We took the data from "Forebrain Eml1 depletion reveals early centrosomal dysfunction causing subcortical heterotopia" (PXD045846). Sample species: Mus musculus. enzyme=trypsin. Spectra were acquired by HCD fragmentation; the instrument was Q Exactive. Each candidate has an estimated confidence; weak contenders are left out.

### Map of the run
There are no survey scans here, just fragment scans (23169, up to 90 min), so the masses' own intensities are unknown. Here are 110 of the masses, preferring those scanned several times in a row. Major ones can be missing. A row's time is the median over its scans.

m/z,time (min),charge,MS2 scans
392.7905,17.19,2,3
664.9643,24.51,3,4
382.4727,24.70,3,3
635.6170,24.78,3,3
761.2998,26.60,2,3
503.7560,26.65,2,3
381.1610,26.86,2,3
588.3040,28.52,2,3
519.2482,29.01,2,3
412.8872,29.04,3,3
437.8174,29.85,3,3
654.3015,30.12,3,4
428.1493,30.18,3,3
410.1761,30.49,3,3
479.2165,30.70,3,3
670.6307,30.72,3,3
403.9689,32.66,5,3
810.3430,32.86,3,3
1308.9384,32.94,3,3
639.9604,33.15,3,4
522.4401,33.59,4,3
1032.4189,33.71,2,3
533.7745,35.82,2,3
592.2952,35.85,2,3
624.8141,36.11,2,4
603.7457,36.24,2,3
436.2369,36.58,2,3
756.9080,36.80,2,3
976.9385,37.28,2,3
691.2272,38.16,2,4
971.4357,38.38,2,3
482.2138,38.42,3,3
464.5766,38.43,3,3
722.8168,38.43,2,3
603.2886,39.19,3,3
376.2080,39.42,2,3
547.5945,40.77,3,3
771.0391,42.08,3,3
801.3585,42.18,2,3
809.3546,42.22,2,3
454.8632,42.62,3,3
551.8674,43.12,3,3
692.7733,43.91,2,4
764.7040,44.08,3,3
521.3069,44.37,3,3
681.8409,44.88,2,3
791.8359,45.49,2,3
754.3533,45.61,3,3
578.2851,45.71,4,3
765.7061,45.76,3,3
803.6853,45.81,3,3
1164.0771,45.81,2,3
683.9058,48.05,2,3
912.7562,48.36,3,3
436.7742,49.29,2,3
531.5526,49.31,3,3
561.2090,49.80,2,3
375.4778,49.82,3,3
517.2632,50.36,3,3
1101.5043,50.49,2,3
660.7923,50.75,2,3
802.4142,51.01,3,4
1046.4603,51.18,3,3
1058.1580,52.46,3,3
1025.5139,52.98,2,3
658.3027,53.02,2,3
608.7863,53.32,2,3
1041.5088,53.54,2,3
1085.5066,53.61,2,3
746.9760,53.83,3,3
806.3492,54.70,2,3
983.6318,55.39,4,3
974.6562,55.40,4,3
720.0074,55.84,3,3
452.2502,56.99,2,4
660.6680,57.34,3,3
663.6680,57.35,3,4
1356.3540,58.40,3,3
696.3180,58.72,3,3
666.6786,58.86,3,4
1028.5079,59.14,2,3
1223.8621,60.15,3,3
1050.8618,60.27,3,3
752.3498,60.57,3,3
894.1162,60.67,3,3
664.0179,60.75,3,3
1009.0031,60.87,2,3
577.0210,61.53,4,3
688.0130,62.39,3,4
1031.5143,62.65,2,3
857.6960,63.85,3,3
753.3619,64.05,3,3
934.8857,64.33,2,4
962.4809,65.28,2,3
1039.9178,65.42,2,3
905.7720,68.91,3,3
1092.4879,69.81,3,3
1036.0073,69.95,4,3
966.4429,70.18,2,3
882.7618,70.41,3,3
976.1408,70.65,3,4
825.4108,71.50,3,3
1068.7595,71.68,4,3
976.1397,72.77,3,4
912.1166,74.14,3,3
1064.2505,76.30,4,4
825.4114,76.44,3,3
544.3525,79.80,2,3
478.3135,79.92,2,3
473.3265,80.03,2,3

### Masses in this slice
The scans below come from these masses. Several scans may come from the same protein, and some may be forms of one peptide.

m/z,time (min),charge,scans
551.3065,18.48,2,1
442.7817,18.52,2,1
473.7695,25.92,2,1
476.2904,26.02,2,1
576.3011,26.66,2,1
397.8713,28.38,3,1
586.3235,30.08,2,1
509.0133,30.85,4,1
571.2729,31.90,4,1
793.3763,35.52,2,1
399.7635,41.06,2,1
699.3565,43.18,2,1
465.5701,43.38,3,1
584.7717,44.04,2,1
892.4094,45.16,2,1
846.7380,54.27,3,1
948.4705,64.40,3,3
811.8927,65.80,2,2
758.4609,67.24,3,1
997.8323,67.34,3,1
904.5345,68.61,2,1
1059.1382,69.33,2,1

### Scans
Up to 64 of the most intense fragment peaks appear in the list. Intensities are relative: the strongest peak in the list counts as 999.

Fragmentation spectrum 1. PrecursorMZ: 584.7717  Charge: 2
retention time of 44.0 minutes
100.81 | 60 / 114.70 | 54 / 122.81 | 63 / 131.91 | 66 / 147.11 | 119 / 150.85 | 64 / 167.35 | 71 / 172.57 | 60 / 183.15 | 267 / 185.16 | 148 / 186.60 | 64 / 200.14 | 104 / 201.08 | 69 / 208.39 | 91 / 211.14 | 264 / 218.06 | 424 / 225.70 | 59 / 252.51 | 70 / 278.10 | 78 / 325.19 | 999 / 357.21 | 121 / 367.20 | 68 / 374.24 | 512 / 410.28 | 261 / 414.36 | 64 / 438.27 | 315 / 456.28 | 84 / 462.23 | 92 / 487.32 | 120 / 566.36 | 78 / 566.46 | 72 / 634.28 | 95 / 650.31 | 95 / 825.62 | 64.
Peak annotations: none
Putative peptide: unknown

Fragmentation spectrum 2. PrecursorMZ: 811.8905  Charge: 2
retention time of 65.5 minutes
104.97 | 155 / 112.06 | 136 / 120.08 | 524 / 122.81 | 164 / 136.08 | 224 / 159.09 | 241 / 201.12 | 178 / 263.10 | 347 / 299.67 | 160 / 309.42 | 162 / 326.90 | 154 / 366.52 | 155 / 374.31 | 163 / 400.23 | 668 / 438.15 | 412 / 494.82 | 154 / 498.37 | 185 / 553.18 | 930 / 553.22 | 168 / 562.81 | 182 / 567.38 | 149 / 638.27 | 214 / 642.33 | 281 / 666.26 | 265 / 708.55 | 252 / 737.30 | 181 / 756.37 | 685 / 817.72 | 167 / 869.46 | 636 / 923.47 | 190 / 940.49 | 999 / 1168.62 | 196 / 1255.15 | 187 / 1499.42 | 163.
Peak annotations:
  400.23 y4
  642.33 y6 +NQ
  756.37 y7 +N
  869.46 y8 +I
  940.49 y9 +A
  923.47 y9-NH3
  263.10 int. FD
  120.08 imm F
Putative peptide: C[+57.0215]FFDIAINNQPAGR
Est. probability: 0.90
Source protein: Peptidyl-prolyl cis-trans isomerase G (Ppig, A2AR02)

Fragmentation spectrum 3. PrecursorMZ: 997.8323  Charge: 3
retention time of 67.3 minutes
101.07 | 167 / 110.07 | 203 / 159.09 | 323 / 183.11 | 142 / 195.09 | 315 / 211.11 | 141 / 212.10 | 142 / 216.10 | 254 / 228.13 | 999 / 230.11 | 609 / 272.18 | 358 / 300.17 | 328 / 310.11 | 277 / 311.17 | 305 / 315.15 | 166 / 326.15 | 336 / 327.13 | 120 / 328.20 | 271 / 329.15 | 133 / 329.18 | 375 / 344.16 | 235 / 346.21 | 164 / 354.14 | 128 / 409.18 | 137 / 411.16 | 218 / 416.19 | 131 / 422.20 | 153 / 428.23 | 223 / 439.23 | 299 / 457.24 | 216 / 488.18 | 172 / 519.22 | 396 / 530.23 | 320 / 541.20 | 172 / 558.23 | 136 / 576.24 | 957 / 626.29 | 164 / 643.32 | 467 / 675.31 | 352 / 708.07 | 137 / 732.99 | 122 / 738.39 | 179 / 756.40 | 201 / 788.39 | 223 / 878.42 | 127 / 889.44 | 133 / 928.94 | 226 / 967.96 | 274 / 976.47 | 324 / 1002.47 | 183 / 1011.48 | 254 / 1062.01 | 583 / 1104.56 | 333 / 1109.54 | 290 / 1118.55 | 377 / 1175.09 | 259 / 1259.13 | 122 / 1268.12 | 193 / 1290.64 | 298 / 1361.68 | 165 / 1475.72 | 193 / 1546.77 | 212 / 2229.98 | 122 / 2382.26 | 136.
Peak annotations:
  519.22 y4
  576.24 y5 +G
  675.31 y6 +V
  788.39 y7 +L
  889.44 y8 +T
  976.47 y9 +S
  1104.56 y10 +K
  1290.64 y11 +W
  1361.68 y12 +A
  1475.72 y13 +N
  1546.77 y14 +A
  967.96 y18++
  1011.48 y19++ +S
  1062.01 y20++ +T
  1118.55 y21++ +L
  1175.09 y22++ +L
  1268.12 y23++ +W
  228.13 b2 +IN
  329.18 b3 +T
  457.24 b4 +Q
  643.32 b5 +W
  756.40 b6 +L
  558.23 y5-H2O
  1002.47 y19-H2O++
  1109.54 y21-H2O++
  1259.13 y23-H2O++
  211.11 b2-NH3
  311.17 b3-H2O
  439.23 b4-H2O
  626.29 b5-NH3
  738.39 b6-H2O
  195.09 int. GH
  212.10 int. TQ-H2O
  216.10 int. NT
  230.11 int. TQ
  272.18 int. WL-CO
  300.17 int. WL
  310.11 int. GHD
  315.15 int. QW
  326.15 int. NTQ-H2O
  344.16 int. NTQ
  354.14 int. HDT
  409.18 int. VGHD
  411.16 int. GHDT
  416.19 int. TQW
  428.23 int. QWL
  530.23 int. NTQW
  101.07 imm Q
  110.07 imm H
  159.09 imm W
Putative peptide: INTQWLLTSGTTEANAWKSTLVGHDTF
Est. probability: 0.99
Source protein: Streptavidin (P22629, Streptomyces avidinii), a common contaminant

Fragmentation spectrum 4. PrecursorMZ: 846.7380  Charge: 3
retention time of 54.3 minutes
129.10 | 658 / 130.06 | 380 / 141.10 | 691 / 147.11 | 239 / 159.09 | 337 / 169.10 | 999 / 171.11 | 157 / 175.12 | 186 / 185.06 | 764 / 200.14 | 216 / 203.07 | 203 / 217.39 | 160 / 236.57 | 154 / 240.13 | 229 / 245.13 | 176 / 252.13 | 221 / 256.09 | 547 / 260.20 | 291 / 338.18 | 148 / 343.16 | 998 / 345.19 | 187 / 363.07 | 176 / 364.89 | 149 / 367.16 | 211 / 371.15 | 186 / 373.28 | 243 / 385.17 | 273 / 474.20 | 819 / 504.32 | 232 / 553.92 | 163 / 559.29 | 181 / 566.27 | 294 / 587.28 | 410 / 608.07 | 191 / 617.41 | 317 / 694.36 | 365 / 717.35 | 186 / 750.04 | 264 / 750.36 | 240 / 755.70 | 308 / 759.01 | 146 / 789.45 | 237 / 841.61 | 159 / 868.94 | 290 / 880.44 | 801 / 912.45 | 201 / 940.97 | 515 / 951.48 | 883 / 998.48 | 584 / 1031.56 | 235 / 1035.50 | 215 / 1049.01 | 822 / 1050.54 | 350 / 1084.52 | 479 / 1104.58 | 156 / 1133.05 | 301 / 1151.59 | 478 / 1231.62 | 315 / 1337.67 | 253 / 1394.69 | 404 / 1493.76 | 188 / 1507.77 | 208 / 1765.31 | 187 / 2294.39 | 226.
Peak annotations:
  175.12 y1 +R
  338.18 y2 +Y
  566.27 y4 +NN
  694.36 y5 +K
  880.44 y6 +W
  951.48 y7 +A
  1050.54 y8 +V
  1151.59 y9 +T
  1337.67 y10 +W
  1394.69 y11 +G
  1507.77 y12 +L
  868.94 y15++ +GTA
  912.45 y16++ +S
  940.97 y17++ +G
  998.48 y18++ +D
  1049.01 y19++ +T
  1084.52 y20++ +A
  1133.05 y21++ +P
  755.70 y21+++
  203.07 b2 +DS
  371.15 b4 +AP
  185.06 b2-H2O
  256.09 b3-H2O
  343.16 a4
  141.10 int. AP-CO
  169.10 int. AP
  171.11 int. LG
  240.13 int. APA
  385.17 int. PATD
  159.09 imm W
Putative peptide: DSAPATDGSGTALGWTVAWKNNYR
Est. probability: 0.99
Source protein: Streptavidin (P22629, Streptomyces avidinii), a common contaminant

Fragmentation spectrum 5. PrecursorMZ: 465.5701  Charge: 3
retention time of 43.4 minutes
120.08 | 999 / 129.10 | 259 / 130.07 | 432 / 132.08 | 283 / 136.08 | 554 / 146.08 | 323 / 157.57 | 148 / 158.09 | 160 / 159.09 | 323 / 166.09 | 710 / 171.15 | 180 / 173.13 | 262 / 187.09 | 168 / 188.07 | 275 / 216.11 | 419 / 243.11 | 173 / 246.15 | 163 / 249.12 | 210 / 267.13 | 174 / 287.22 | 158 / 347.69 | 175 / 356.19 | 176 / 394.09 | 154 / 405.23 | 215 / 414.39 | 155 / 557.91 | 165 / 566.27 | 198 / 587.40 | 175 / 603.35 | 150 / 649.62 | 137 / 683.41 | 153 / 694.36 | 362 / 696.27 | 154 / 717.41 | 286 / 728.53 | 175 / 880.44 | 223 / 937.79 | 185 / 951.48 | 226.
Compared with scan 4, the neutral mass is about 1143.50 Da lighter. Shared peaks include scan 4's y4, y5, y6 and y7.
Peak annotations:
  566.27 y4
  694.36 y5 +K
  347.69 y5++
  880.44 y6 +W
  951.48 y7 +A
  158.09 y1-NH3
  216.11 a2
  136.08 imm Y
  159.09 imm W
Putative peptide: GWTVAWKNNYR
Est. probability: 0.85
Source protein: Streptavidin (P22629, Streptomyces avidinii), a common contaminant

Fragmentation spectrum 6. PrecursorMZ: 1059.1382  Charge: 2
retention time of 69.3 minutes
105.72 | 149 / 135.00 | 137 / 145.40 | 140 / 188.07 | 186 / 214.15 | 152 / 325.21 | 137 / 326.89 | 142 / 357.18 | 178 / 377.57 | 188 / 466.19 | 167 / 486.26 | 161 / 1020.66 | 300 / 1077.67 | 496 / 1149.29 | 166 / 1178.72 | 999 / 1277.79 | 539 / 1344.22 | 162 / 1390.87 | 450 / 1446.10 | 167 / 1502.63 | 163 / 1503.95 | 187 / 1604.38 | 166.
Peak annotations:
  1020.66 y9
  1077.67 y10 +G
  1178.72 y11 +T
  1277.79 y12 +V
  1390.87 y13 +L
  1503.95 y14 +L
  357.18 b3 +QLD
  214.15 a2
Putative peptide: QLDSGLLLVTGPLVINRVPL
Est. probability: 0.90
Source protein: Large ribosomal subunit protein eL6 (Rpl6, P47911)

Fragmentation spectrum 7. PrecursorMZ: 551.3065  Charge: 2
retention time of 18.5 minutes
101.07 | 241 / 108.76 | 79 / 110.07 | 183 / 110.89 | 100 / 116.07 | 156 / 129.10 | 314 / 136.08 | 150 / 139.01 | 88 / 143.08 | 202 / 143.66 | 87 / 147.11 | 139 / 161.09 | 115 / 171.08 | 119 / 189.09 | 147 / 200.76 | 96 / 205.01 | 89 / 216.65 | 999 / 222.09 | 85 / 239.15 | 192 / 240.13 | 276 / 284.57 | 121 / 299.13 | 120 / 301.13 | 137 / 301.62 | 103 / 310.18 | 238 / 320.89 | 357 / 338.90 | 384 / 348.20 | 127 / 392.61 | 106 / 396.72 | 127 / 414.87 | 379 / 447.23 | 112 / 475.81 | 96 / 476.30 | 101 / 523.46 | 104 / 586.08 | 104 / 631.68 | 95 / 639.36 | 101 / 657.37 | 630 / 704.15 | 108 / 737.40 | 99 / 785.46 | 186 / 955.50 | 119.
Peak annotations:
  147.11 y1 +K
  310.18 y2 +Y
  447.23 y3 +H
  657.37 y5 +PL
  785.46 y6 +K
  189.09 b2 +ST
  396.72 b7++
  955.50 b8 +Y
  129.10 y1-H2O
  171.08 b2-H2O
  299.13 b3-H2O
  161.09 a2
  348.20 int. PLH
  476.30 int. KPLH
  101.07 imm Q
  110.07 imm H
  136.08 imm Y
Putative peptide: STQKPLHYK
Est. probability: 0.95
Source protein: Peptidyl-prolyl cis-trans isomerase G (Ppig, A2AR02)

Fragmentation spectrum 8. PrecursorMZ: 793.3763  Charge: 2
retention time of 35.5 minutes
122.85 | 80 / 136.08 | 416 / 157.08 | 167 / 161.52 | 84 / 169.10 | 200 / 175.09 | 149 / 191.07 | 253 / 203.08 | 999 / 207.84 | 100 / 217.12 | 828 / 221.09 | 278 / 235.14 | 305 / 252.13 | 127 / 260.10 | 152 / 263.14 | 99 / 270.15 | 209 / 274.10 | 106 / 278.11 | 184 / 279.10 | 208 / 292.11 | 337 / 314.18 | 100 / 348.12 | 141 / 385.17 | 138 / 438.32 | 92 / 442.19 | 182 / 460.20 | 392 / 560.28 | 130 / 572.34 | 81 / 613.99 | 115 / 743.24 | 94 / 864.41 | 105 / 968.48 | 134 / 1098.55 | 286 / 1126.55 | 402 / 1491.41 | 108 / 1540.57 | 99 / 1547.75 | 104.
Peak annotations:
  191.07 y2 +DG
  292.11 y3 +T
  460.20 y5 +PA
  263.14 b2 +YV
  968.48 b8
  1126.55 b10 +SA
  274.10 y3-H2O
  442.19 y5-H2O
  235.14 a2
  1098.55 a10
  252.13 int. PAT-H2O
  270.15 int. PAT
  385.17 int. PATD
  136.08 imm Y
Putative peptide: YVLTGRYDSAPATDG
Est. probability: 0.90
Source protein: Streptavidin (P22629, Streptomyces avidinii), a common contaminant

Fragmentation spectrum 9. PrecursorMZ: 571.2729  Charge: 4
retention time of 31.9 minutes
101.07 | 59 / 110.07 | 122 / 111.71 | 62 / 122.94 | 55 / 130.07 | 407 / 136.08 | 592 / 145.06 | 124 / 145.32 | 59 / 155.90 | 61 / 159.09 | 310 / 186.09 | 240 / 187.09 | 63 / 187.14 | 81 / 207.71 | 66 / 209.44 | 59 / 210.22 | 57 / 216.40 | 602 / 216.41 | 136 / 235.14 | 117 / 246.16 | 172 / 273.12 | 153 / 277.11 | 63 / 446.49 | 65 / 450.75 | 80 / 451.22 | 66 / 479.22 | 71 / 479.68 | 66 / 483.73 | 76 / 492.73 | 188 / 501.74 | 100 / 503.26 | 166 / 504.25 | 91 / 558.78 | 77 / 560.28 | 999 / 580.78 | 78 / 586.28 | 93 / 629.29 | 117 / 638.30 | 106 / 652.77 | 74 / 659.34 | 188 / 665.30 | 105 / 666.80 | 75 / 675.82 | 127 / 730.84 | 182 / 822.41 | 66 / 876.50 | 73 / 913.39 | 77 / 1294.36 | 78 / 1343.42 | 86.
Peak annotations:
  246.16 y2 +AR
  503.26 y5 +GAE
  560.28 y6 +G
  659.34 y7 +V
  822.41 y8 +Y
  504.25 y10++ +GQ
  451.22 b8++
  501.74 b9++ +T
  638.30 b11++ +WS
  666.80 b12++ +G
  730.84 b13++ +Q
  492.73 b9-H2O++
  586.28 b10-NH3++
  629.29 b11-H2O++
  145.06 int. SG
  186.09 int. NA
  273.12 int. SGQ
  101.07 imm Q
  110.07 imm H
  136.08 imm Y
  159.09 imm W
Putative peptide: YRNAHSATTWSGQYVGGAEAR
Est. probability: 0.90
Source protein: Streptavidin (P22629, Streptomyces avidinii), a common contaminant

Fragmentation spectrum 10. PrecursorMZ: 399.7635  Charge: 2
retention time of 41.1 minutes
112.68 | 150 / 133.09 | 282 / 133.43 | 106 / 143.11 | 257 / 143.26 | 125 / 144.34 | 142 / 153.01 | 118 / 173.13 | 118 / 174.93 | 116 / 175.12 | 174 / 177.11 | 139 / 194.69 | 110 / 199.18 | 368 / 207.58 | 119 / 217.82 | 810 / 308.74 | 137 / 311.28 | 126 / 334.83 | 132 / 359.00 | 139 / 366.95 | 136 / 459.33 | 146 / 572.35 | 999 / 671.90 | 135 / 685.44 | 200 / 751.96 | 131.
Peak annotations: none
Putative peptide: unidentified

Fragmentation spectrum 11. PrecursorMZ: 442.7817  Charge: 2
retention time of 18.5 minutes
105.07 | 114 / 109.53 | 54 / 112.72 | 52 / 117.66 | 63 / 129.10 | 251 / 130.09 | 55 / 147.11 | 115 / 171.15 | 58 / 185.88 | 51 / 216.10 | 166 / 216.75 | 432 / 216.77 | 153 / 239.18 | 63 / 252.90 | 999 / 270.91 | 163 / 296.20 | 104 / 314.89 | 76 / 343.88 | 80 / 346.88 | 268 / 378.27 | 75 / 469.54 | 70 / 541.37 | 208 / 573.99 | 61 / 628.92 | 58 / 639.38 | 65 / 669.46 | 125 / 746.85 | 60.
Peak annotations:
  147.11 y1 +K
  541.37 y5
  669.46 y6 +K
  216.10 b2 +SQ
  639.38 b6
  129.10 y1-H2O
  130.09 y1-NH3
Putative peptide: SQKPVVVK
Est. probability: 0.85
Source protein: Large ribosomal subunit protein eL28 (Rpl28, P41105)

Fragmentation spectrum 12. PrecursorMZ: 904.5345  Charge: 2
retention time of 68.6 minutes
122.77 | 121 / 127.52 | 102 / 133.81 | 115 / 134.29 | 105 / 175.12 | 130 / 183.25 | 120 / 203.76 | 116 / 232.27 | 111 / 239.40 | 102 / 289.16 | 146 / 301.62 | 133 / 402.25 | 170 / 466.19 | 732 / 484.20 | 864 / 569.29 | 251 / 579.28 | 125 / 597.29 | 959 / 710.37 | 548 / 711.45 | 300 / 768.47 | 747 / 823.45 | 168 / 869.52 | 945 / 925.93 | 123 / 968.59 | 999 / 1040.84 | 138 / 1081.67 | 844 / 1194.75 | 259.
Relative to scan 6, this peptide measures about 309.21 Da lighter. Shifted by that mass: scan 6's y9 to 711.45 (y6 here), y10 to 768.47 (y7 here), y11 to 869.52 (y8 here), y12 to 968.59 (y9 here), y13 to 1081.67 (y10 here).
Peak annotations:
  175.12 y1 +R
  289.16 y2 +N
  402.25 y3 +I
  711.45 y6 +PLV
  768.47 y7 +G
  869.52 y8 +T
  968.59 y9 +V
  1081.67 y10 +L
  1194.75 y11 +L
  484.20 b5-NH3
  597.29 b6-NH3
  710.37 b7-NH3
  823.45 b8-NH3
Putative peptide: QLDSGLLLVTGPLVINR
Est. probability: 0.99
Source protein: Large ribosomal subunit protein eL6 (Rpl6, P47911)

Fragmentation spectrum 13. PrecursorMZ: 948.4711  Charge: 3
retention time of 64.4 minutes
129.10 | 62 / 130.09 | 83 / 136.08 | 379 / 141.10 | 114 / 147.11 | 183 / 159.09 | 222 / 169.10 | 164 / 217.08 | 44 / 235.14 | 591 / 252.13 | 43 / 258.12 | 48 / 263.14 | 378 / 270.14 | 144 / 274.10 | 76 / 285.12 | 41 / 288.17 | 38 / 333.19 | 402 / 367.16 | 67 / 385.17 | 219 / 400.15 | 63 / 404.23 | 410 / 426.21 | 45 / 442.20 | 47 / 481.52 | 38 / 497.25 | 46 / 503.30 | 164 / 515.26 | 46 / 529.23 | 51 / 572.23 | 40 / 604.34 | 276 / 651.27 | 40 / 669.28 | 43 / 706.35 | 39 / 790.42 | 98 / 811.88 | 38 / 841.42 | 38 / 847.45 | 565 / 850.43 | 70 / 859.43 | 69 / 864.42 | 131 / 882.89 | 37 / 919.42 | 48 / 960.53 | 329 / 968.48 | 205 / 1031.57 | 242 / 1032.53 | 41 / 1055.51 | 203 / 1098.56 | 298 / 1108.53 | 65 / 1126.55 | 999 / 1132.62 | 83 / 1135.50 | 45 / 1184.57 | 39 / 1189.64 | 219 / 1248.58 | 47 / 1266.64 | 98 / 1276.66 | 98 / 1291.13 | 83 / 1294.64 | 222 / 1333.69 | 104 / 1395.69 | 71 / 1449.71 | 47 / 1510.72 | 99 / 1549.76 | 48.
Against scan 8, the neutral mass is about 1257.65 Da heavier. Recurring here: that scan's b2, b8 and b10. Moved by the same mass: that scan's y3 to 1549.76 (y15 here).
Peak annotations:
  147.11 y1 +K
  333.19 y2 +W
  404.23 y3 +A
  503.30 y4 +V
  604.34 y5 +T
  790.42 y6 +W
  847.45 y7 +G
  960.53 y8 +L
  1031.57 y9 +A
  1132.62 y10 +T
  1189.64 y11 +G
  1276.66 y12 +S
  1333.69 y13 +G
  1549.76 y15 +TD
  859.43 y17++ +PA
  1291.13 y25++
  263.14 b2 +YV
  968.48 b8
  1055.51 b9 +S
  1126.55 b10 +A
  1294.64 b12 +PA
  1395.69 b13 +T
  1510.72 b14 +D
  129.10 y1-H2O
  130.09 y1-NH3
  850.43 y17-H2O++
  1108.53 b10-H2O
  235.14 a2
  1098.56 a10
  1266.64 a12
  141.10 int. AP-CO
  169.10 int. AP
  217.08 int. TD
  252.13 int. PAT-H2O
  258.12 int. AW
  270.14 int. PAT
  274.10 int. DSA
  385.17 int. PATD
  442.20 int. PATDG
  529.23 int. PATDGS
  136.08 imm Y
  159.09 imm W
Putative peptide: YVLTGRYDSAPATDGSGTALGWTVAWK
Est. probability: 0.99
Source protein: Streptavidin (P22629, Streptomyces avidinii), a common contaminant

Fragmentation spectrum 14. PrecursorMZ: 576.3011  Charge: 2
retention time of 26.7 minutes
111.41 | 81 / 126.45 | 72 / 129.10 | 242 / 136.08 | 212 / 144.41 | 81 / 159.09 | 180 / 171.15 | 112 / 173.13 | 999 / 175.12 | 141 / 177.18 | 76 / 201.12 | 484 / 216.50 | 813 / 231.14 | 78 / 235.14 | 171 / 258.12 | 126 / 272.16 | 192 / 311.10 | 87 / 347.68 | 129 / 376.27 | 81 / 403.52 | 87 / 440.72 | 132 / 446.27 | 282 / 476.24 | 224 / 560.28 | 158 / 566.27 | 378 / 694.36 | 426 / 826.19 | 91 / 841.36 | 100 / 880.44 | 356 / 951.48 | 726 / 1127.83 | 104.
Relative to scan 5, the neutral mass is about 243.10 Da lighter. The peaks in common include scan 5's y4, y5, y5++, y6 and y7.
Peak annotations:
  175.12 y1 +R
  566.27 y4 +NNY
  694.36 y5 +K
  347.68 y5++
  880.44 y6 +W
  440.72 y6++
  951.48 y7 +A
  476.24 y7++
  201.12 b2 +TV
  272.16 b3 +A
  173.13 a2
  258.12 int. AW
  136.08 imm Y
  159.09 imm W
Putative peptide: TVAWKNNYR
Est. probability: 0.99
Source protein: Streptavidin (P22629, Streptomyces avidinii), a common contaminant

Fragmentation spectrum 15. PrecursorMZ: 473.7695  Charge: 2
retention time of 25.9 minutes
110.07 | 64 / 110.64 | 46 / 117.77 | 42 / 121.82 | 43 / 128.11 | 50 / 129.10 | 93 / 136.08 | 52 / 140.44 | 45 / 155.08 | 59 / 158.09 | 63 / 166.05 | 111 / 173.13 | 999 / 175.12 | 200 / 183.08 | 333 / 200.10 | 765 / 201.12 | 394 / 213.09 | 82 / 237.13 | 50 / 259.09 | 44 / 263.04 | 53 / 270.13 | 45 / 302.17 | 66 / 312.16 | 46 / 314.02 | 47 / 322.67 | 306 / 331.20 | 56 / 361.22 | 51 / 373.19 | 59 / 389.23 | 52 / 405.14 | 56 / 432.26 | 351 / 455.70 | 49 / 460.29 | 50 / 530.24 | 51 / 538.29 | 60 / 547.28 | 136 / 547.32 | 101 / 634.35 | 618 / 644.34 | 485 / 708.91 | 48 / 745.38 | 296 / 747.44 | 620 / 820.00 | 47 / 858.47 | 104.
Peak annotations:
  175.12 y1 +R
  460.29 y4 +TAI
  547.32 y5 +S
  634.35 y6 +S
  747.44 y7 +I
  200.10 b2 +AQ
  158.09 y1-NH3
  858.47 y8-NH3
  183.08 b2-NH3
Putative peptide: AQISSTAIR
Est. probability: 0.99
Source protein: IgE-binding protein (Iap, P03975)

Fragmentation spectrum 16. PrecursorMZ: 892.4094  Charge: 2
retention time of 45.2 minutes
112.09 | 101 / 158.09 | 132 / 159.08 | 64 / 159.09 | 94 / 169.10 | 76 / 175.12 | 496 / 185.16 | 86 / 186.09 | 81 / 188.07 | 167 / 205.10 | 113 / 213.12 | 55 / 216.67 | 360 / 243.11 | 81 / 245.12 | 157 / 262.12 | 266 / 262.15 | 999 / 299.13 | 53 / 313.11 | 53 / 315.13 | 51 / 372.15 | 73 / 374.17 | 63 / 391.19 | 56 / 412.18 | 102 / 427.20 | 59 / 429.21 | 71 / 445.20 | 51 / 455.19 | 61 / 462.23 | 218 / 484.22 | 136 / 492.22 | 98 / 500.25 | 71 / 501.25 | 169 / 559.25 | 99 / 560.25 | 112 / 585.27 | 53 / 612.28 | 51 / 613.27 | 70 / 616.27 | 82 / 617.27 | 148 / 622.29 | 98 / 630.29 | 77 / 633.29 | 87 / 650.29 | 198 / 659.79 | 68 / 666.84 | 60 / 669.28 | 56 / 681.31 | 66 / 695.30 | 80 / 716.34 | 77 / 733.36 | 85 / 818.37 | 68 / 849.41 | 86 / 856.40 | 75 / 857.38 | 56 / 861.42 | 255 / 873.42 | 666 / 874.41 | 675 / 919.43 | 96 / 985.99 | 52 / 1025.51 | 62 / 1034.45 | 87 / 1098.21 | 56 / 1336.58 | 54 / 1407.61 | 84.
Peak annotations: none
Putative peptide: unassigned

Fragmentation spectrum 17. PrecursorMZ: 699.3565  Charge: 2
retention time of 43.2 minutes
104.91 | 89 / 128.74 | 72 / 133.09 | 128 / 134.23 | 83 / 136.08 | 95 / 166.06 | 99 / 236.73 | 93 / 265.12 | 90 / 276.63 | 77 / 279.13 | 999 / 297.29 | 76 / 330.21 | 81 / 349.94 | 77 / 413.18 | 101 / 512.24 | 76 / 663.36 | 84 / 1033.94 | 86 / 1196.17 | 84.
Peak annotations: none
Putative peptide: unassigned

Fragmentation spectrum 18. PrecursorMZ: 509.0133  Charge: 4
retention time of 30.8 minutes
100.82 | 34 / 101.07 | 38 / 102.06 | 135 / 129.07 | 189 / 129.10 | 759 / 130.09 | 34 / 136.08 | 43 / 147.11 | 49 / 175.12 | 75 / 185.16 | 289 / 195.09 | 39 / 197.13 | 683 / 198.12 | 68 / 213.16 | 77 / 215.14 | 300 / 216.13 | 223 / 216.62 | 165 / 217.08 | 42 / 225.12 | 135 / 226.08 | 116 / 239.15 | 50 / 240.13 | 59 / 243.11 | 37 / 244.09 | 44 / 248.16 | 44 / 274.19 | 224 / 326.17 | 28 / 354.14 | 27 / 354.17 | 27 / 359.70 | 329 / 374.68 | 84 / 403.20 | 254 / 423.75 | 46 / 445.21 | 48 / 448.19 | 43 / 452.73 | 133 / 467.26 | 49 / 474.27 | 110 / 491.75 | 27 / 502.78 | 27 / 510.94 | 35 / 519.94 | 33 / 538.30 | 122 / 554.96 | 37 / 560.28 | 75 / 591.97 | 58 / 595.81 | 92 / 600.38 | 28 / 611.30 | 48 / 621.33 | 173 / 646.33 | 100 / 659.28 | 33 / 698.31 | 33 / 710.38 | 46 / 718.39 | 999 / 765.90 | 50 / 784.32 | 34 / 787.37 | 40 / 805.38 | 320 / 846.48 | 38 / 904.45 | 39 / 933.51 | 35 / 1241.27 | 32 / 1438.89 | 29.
Peak annotations:
  175.12 y1 +R
  274.19 y2 +V
  474.27 y4 +AE
  621.33 y5 +F
  718.39 y6 +P
  359.70 y6++
  846.48 y7 +K
  423.75 y7++
  467.26 y8++ +S
  502.78 y9++ +A
  538.30 y10++ +A
  595.81 y11++ +D
  646.33 y12++ +T
  710.38 y13++ +K
  765.90 y14-NH3++
  225.12 b2-H2O
  354.17 b3-H2O
  102.06 a1
  215.14 a2
  198.12 int. SK-H2O
  216.13 int. SK
  217.08 int. TD
  226.08 int. EN-H2O
  243.11 int. NQ
  244.09 int. EN
  445.21 int. PFAE
  101.07 imm Q
Putative peptide: EIENQKTDAASKPFAEVR
Est. probability: 0.99
Source protein: Peptidyl-prolyl cis-trans isomerase G (Ppig, A2AR02)

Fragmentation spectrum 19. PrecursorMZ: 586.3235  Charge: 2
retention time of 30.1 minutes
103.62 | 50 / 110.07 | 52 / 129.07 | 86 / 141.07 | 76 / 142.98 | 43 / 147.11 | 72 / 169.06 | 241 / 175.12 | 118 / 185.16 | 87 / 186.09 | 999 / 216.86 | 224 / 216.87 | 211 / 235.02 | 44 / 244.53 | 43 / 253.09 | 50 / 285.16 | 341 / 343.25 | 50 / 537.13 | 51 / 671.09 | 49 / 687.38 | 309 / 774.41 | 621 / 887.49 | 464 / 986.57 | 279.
Peak annotations:
  175.12 y1 +R
  687.38 y6
  774.41 y7 +S
  887.49 y8 +I
  986.57 y9 +V
  186.09 b2 +GQ
  285.16 b3 +V
  169.06 b2-NH3
Putative peptide: GQVISGQEVVR
Est. probability: 0.99
Source protein: Peptidyl-prolyl cis-trans isomerase G (Ppig, A2AR02)

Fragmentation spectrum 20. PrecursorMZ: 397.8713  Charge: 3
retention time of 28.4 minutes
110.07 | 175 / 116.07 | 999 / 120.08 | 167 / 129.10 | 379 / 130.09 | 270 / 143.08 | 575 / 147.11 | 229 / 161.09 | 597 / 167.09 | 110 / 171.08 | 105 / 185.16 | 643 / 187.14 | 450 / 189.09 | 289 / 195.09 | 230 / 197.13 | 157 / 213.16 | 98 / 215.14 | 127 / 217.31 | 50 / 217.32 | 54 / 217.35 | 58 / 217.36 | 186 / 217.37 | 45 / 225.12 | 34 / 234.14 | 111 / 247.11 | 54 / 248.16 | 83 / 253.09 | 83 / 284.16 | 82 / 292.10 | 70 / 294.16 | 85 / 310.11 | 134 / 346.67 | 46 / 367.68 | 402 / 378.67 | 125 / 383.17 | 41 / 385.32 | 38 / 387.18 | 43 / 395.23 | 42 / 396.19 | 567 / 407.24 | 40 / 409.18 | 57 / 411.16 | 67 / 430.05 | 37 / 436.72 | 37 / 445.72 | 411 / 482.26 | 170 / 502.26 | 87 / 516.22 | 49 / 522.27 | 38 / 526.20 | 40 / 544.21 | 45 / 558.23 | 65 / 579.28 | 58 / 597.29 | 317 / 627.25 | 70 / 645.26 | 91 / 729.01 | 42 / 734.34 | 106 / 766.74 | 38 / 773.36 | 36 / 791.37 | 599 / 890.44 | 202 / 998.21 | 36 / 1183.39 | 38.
Peak annotations:
  147.11 y1 +K
  248.16 y2 +T
  395.23 y3 +F
  482.26 y4 +S
  597.29 y5 +D
  734.34 y6 +H
  367.68 y6++
  791.37 y7 +G
  396.19 y7++
  890.44 y8 +V
  445.72 y8++
  502.26 y9++ +L
  189.09 b2 +ST
  129.10 y1-H2O
  130.09 y1-NH3
  116.07 y2-NH3++
  579.28 y5-H2O
  773.36 y7-H2O
  387.18 y7-H2O++
  436.72 y8-H2O++
  171.08 b2-H2O
  284.16 b3-H2O
  346.67 b7-H2O++
  161.09 a2
  167.09 int. GH-CO
  185.16 int. LV-CO
  187.14 int. TL-CO
  195.09 int. GH
  197.13 int. TL-H2O
  213.16 int. LV
  215.14 int. TL
  253.09 int. HD
  294.16 int. VGH
  310.11 int. GHD
  407.24 int. LVGH
  409.18 int. VGHD
  110.07 imm H
  120.08 imm F
Putative peptide: STLVGHDSFTK
Est. probability: 0.75

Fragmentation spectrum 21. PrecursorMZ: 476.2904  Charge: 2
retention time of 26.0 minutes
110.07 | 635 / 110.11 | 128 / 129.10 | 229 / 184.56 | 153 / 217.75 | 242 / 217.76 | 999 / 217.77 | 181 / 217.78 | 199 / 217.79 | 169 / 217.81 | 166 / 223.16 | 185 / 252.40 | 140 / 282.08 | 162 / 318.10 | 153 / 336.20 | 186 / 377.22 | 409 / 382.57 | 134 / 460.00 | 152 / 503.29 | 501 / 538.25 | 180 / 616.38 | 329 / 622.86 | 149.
Peak annotations:
  503.29 y4
  616.38 y5 +I
  377.22 y6++ +H
  336.20 b3 +VVH
  110.07 imm H
Putative peptide: VVHIIQSR
Est. probability: 0.75
Source protein: Bromodomain-containing protein 4 (Brd4, Q9ESU6) (or a close relative), if the peptide is right

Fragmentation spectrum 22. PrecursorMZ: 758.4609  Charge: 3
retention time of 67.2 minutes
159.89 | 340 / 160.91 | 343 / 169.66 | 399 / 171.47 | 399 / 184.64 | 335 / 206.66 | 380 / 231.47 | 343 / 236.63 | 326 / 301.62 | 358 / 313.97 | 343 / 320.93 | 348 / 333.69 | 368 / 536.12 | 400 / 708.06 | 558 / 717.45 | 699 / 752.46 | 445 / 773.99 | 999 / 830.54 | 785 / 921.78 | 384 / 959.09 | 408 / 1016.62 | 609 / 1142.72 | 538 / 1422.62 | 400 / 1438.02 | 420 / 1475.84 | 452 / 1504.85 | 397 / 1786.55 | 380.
Peak annotations:
  717.45 y13++
  773.99 y14++ +L
  830.54 y15++ +L
  959.09 y18++ +SGL
  1016.62 y19++ +D
  752.46 precursor-H2O+++
Putative peptide: QLDSGLLLVTGPLVINRVPLR
Est. probability: 0.90
Source protein: Large ribosomal subunit protein eL6 (Rpl6, P47911)

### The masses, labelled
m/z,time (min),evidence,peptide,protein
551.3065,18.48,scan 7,STQKPLHYK,Ppig
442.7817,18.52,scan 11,SQKPVVVK,Rpl28
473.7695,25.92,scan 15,AQISSTAIR,Iap
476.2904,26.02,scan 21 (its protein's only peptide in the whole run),VVHIIQSR (uncertain),"Brd4 (or a close relative), if the peptide is right (rests on one peptide)"
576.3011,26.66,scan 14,TVAWKNNYR,"Streptavidin (P22629) of Streptomyces avidinii, a contaminant"
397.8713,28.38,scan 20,STLVGHDSFTK (uncertain),-
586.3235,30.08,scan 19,GQVISGQEVVR,Ppig
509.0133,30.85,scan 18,EIENQKTDAASKPFAEVR,Ppig
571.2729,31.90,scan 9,YRNAHSATTWSGQYVGGAEAR,"Streptavidin (P22629) of Streptomyces avidinii, a contaminant"
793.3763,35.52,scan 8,YVLTGRYDSAPATDG,"Streptavidin (P22629) of Streptomyces avidinii, a contaminant"
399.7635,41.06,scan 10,unassigned,-
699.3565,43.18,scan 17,unassigned,-
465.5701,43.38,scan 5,GWTVAWKNNYR,"Streptavidin (P22629) of Streptomyces avidinii, a contaminant"
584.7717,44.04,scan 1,unassigned,-
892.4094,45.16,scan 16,unassigned,-
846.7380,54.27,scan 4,DSAPATDGSGTALGWTVAWKNNYR,"Streptavidin (P22629) of Streptomyces avidinii, a contaminant"
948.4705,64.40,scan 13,YVLTGRYDSAPATDGSGTALGWTVAWK,"Streptavidin (P22629) of Streptomyces avidinii, a contaminant"
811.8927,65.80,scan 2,C[+57.0215]FFDIAINNQPAGR,Ppig
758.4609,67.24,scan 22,QLDSGLLLVTGPLVINRVPLR,Rpl6
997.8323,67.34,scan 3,INTQWLLTSGTTEANAWKSTLVGHDTF,"Streptavidin (P22629) of Streptomyces avidinii, a contaminant"
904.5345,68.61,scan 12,QLDSGLLLVTGPLVINR,Rpl6
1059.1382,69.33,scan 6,QLDSGLLLVTGPLVINRVPL,Rpl6

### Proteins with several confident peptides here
- Scans 2, 7, 18 and 19: 4 peptides of Peptidyl-prolyl cis-trans isomerase G (Ppig, A2AR02). These scans cover residues 10-23, 53-61 and 142-170 of its 752 residues.
- Scans 3, 4, 5, 8, 9, 13 and 14: 7 peptides of Streptavidin (P22629, Streptomyces avidinii), a common contaminant. These scans cover residues 78-154 of its 183 residues.
- Scans 6, 12 and 22: 3 peptides of Large ribosomal subunit protein eL6 (Rpl6, P47911). These scans cover residues 175-195 of its 296 residues.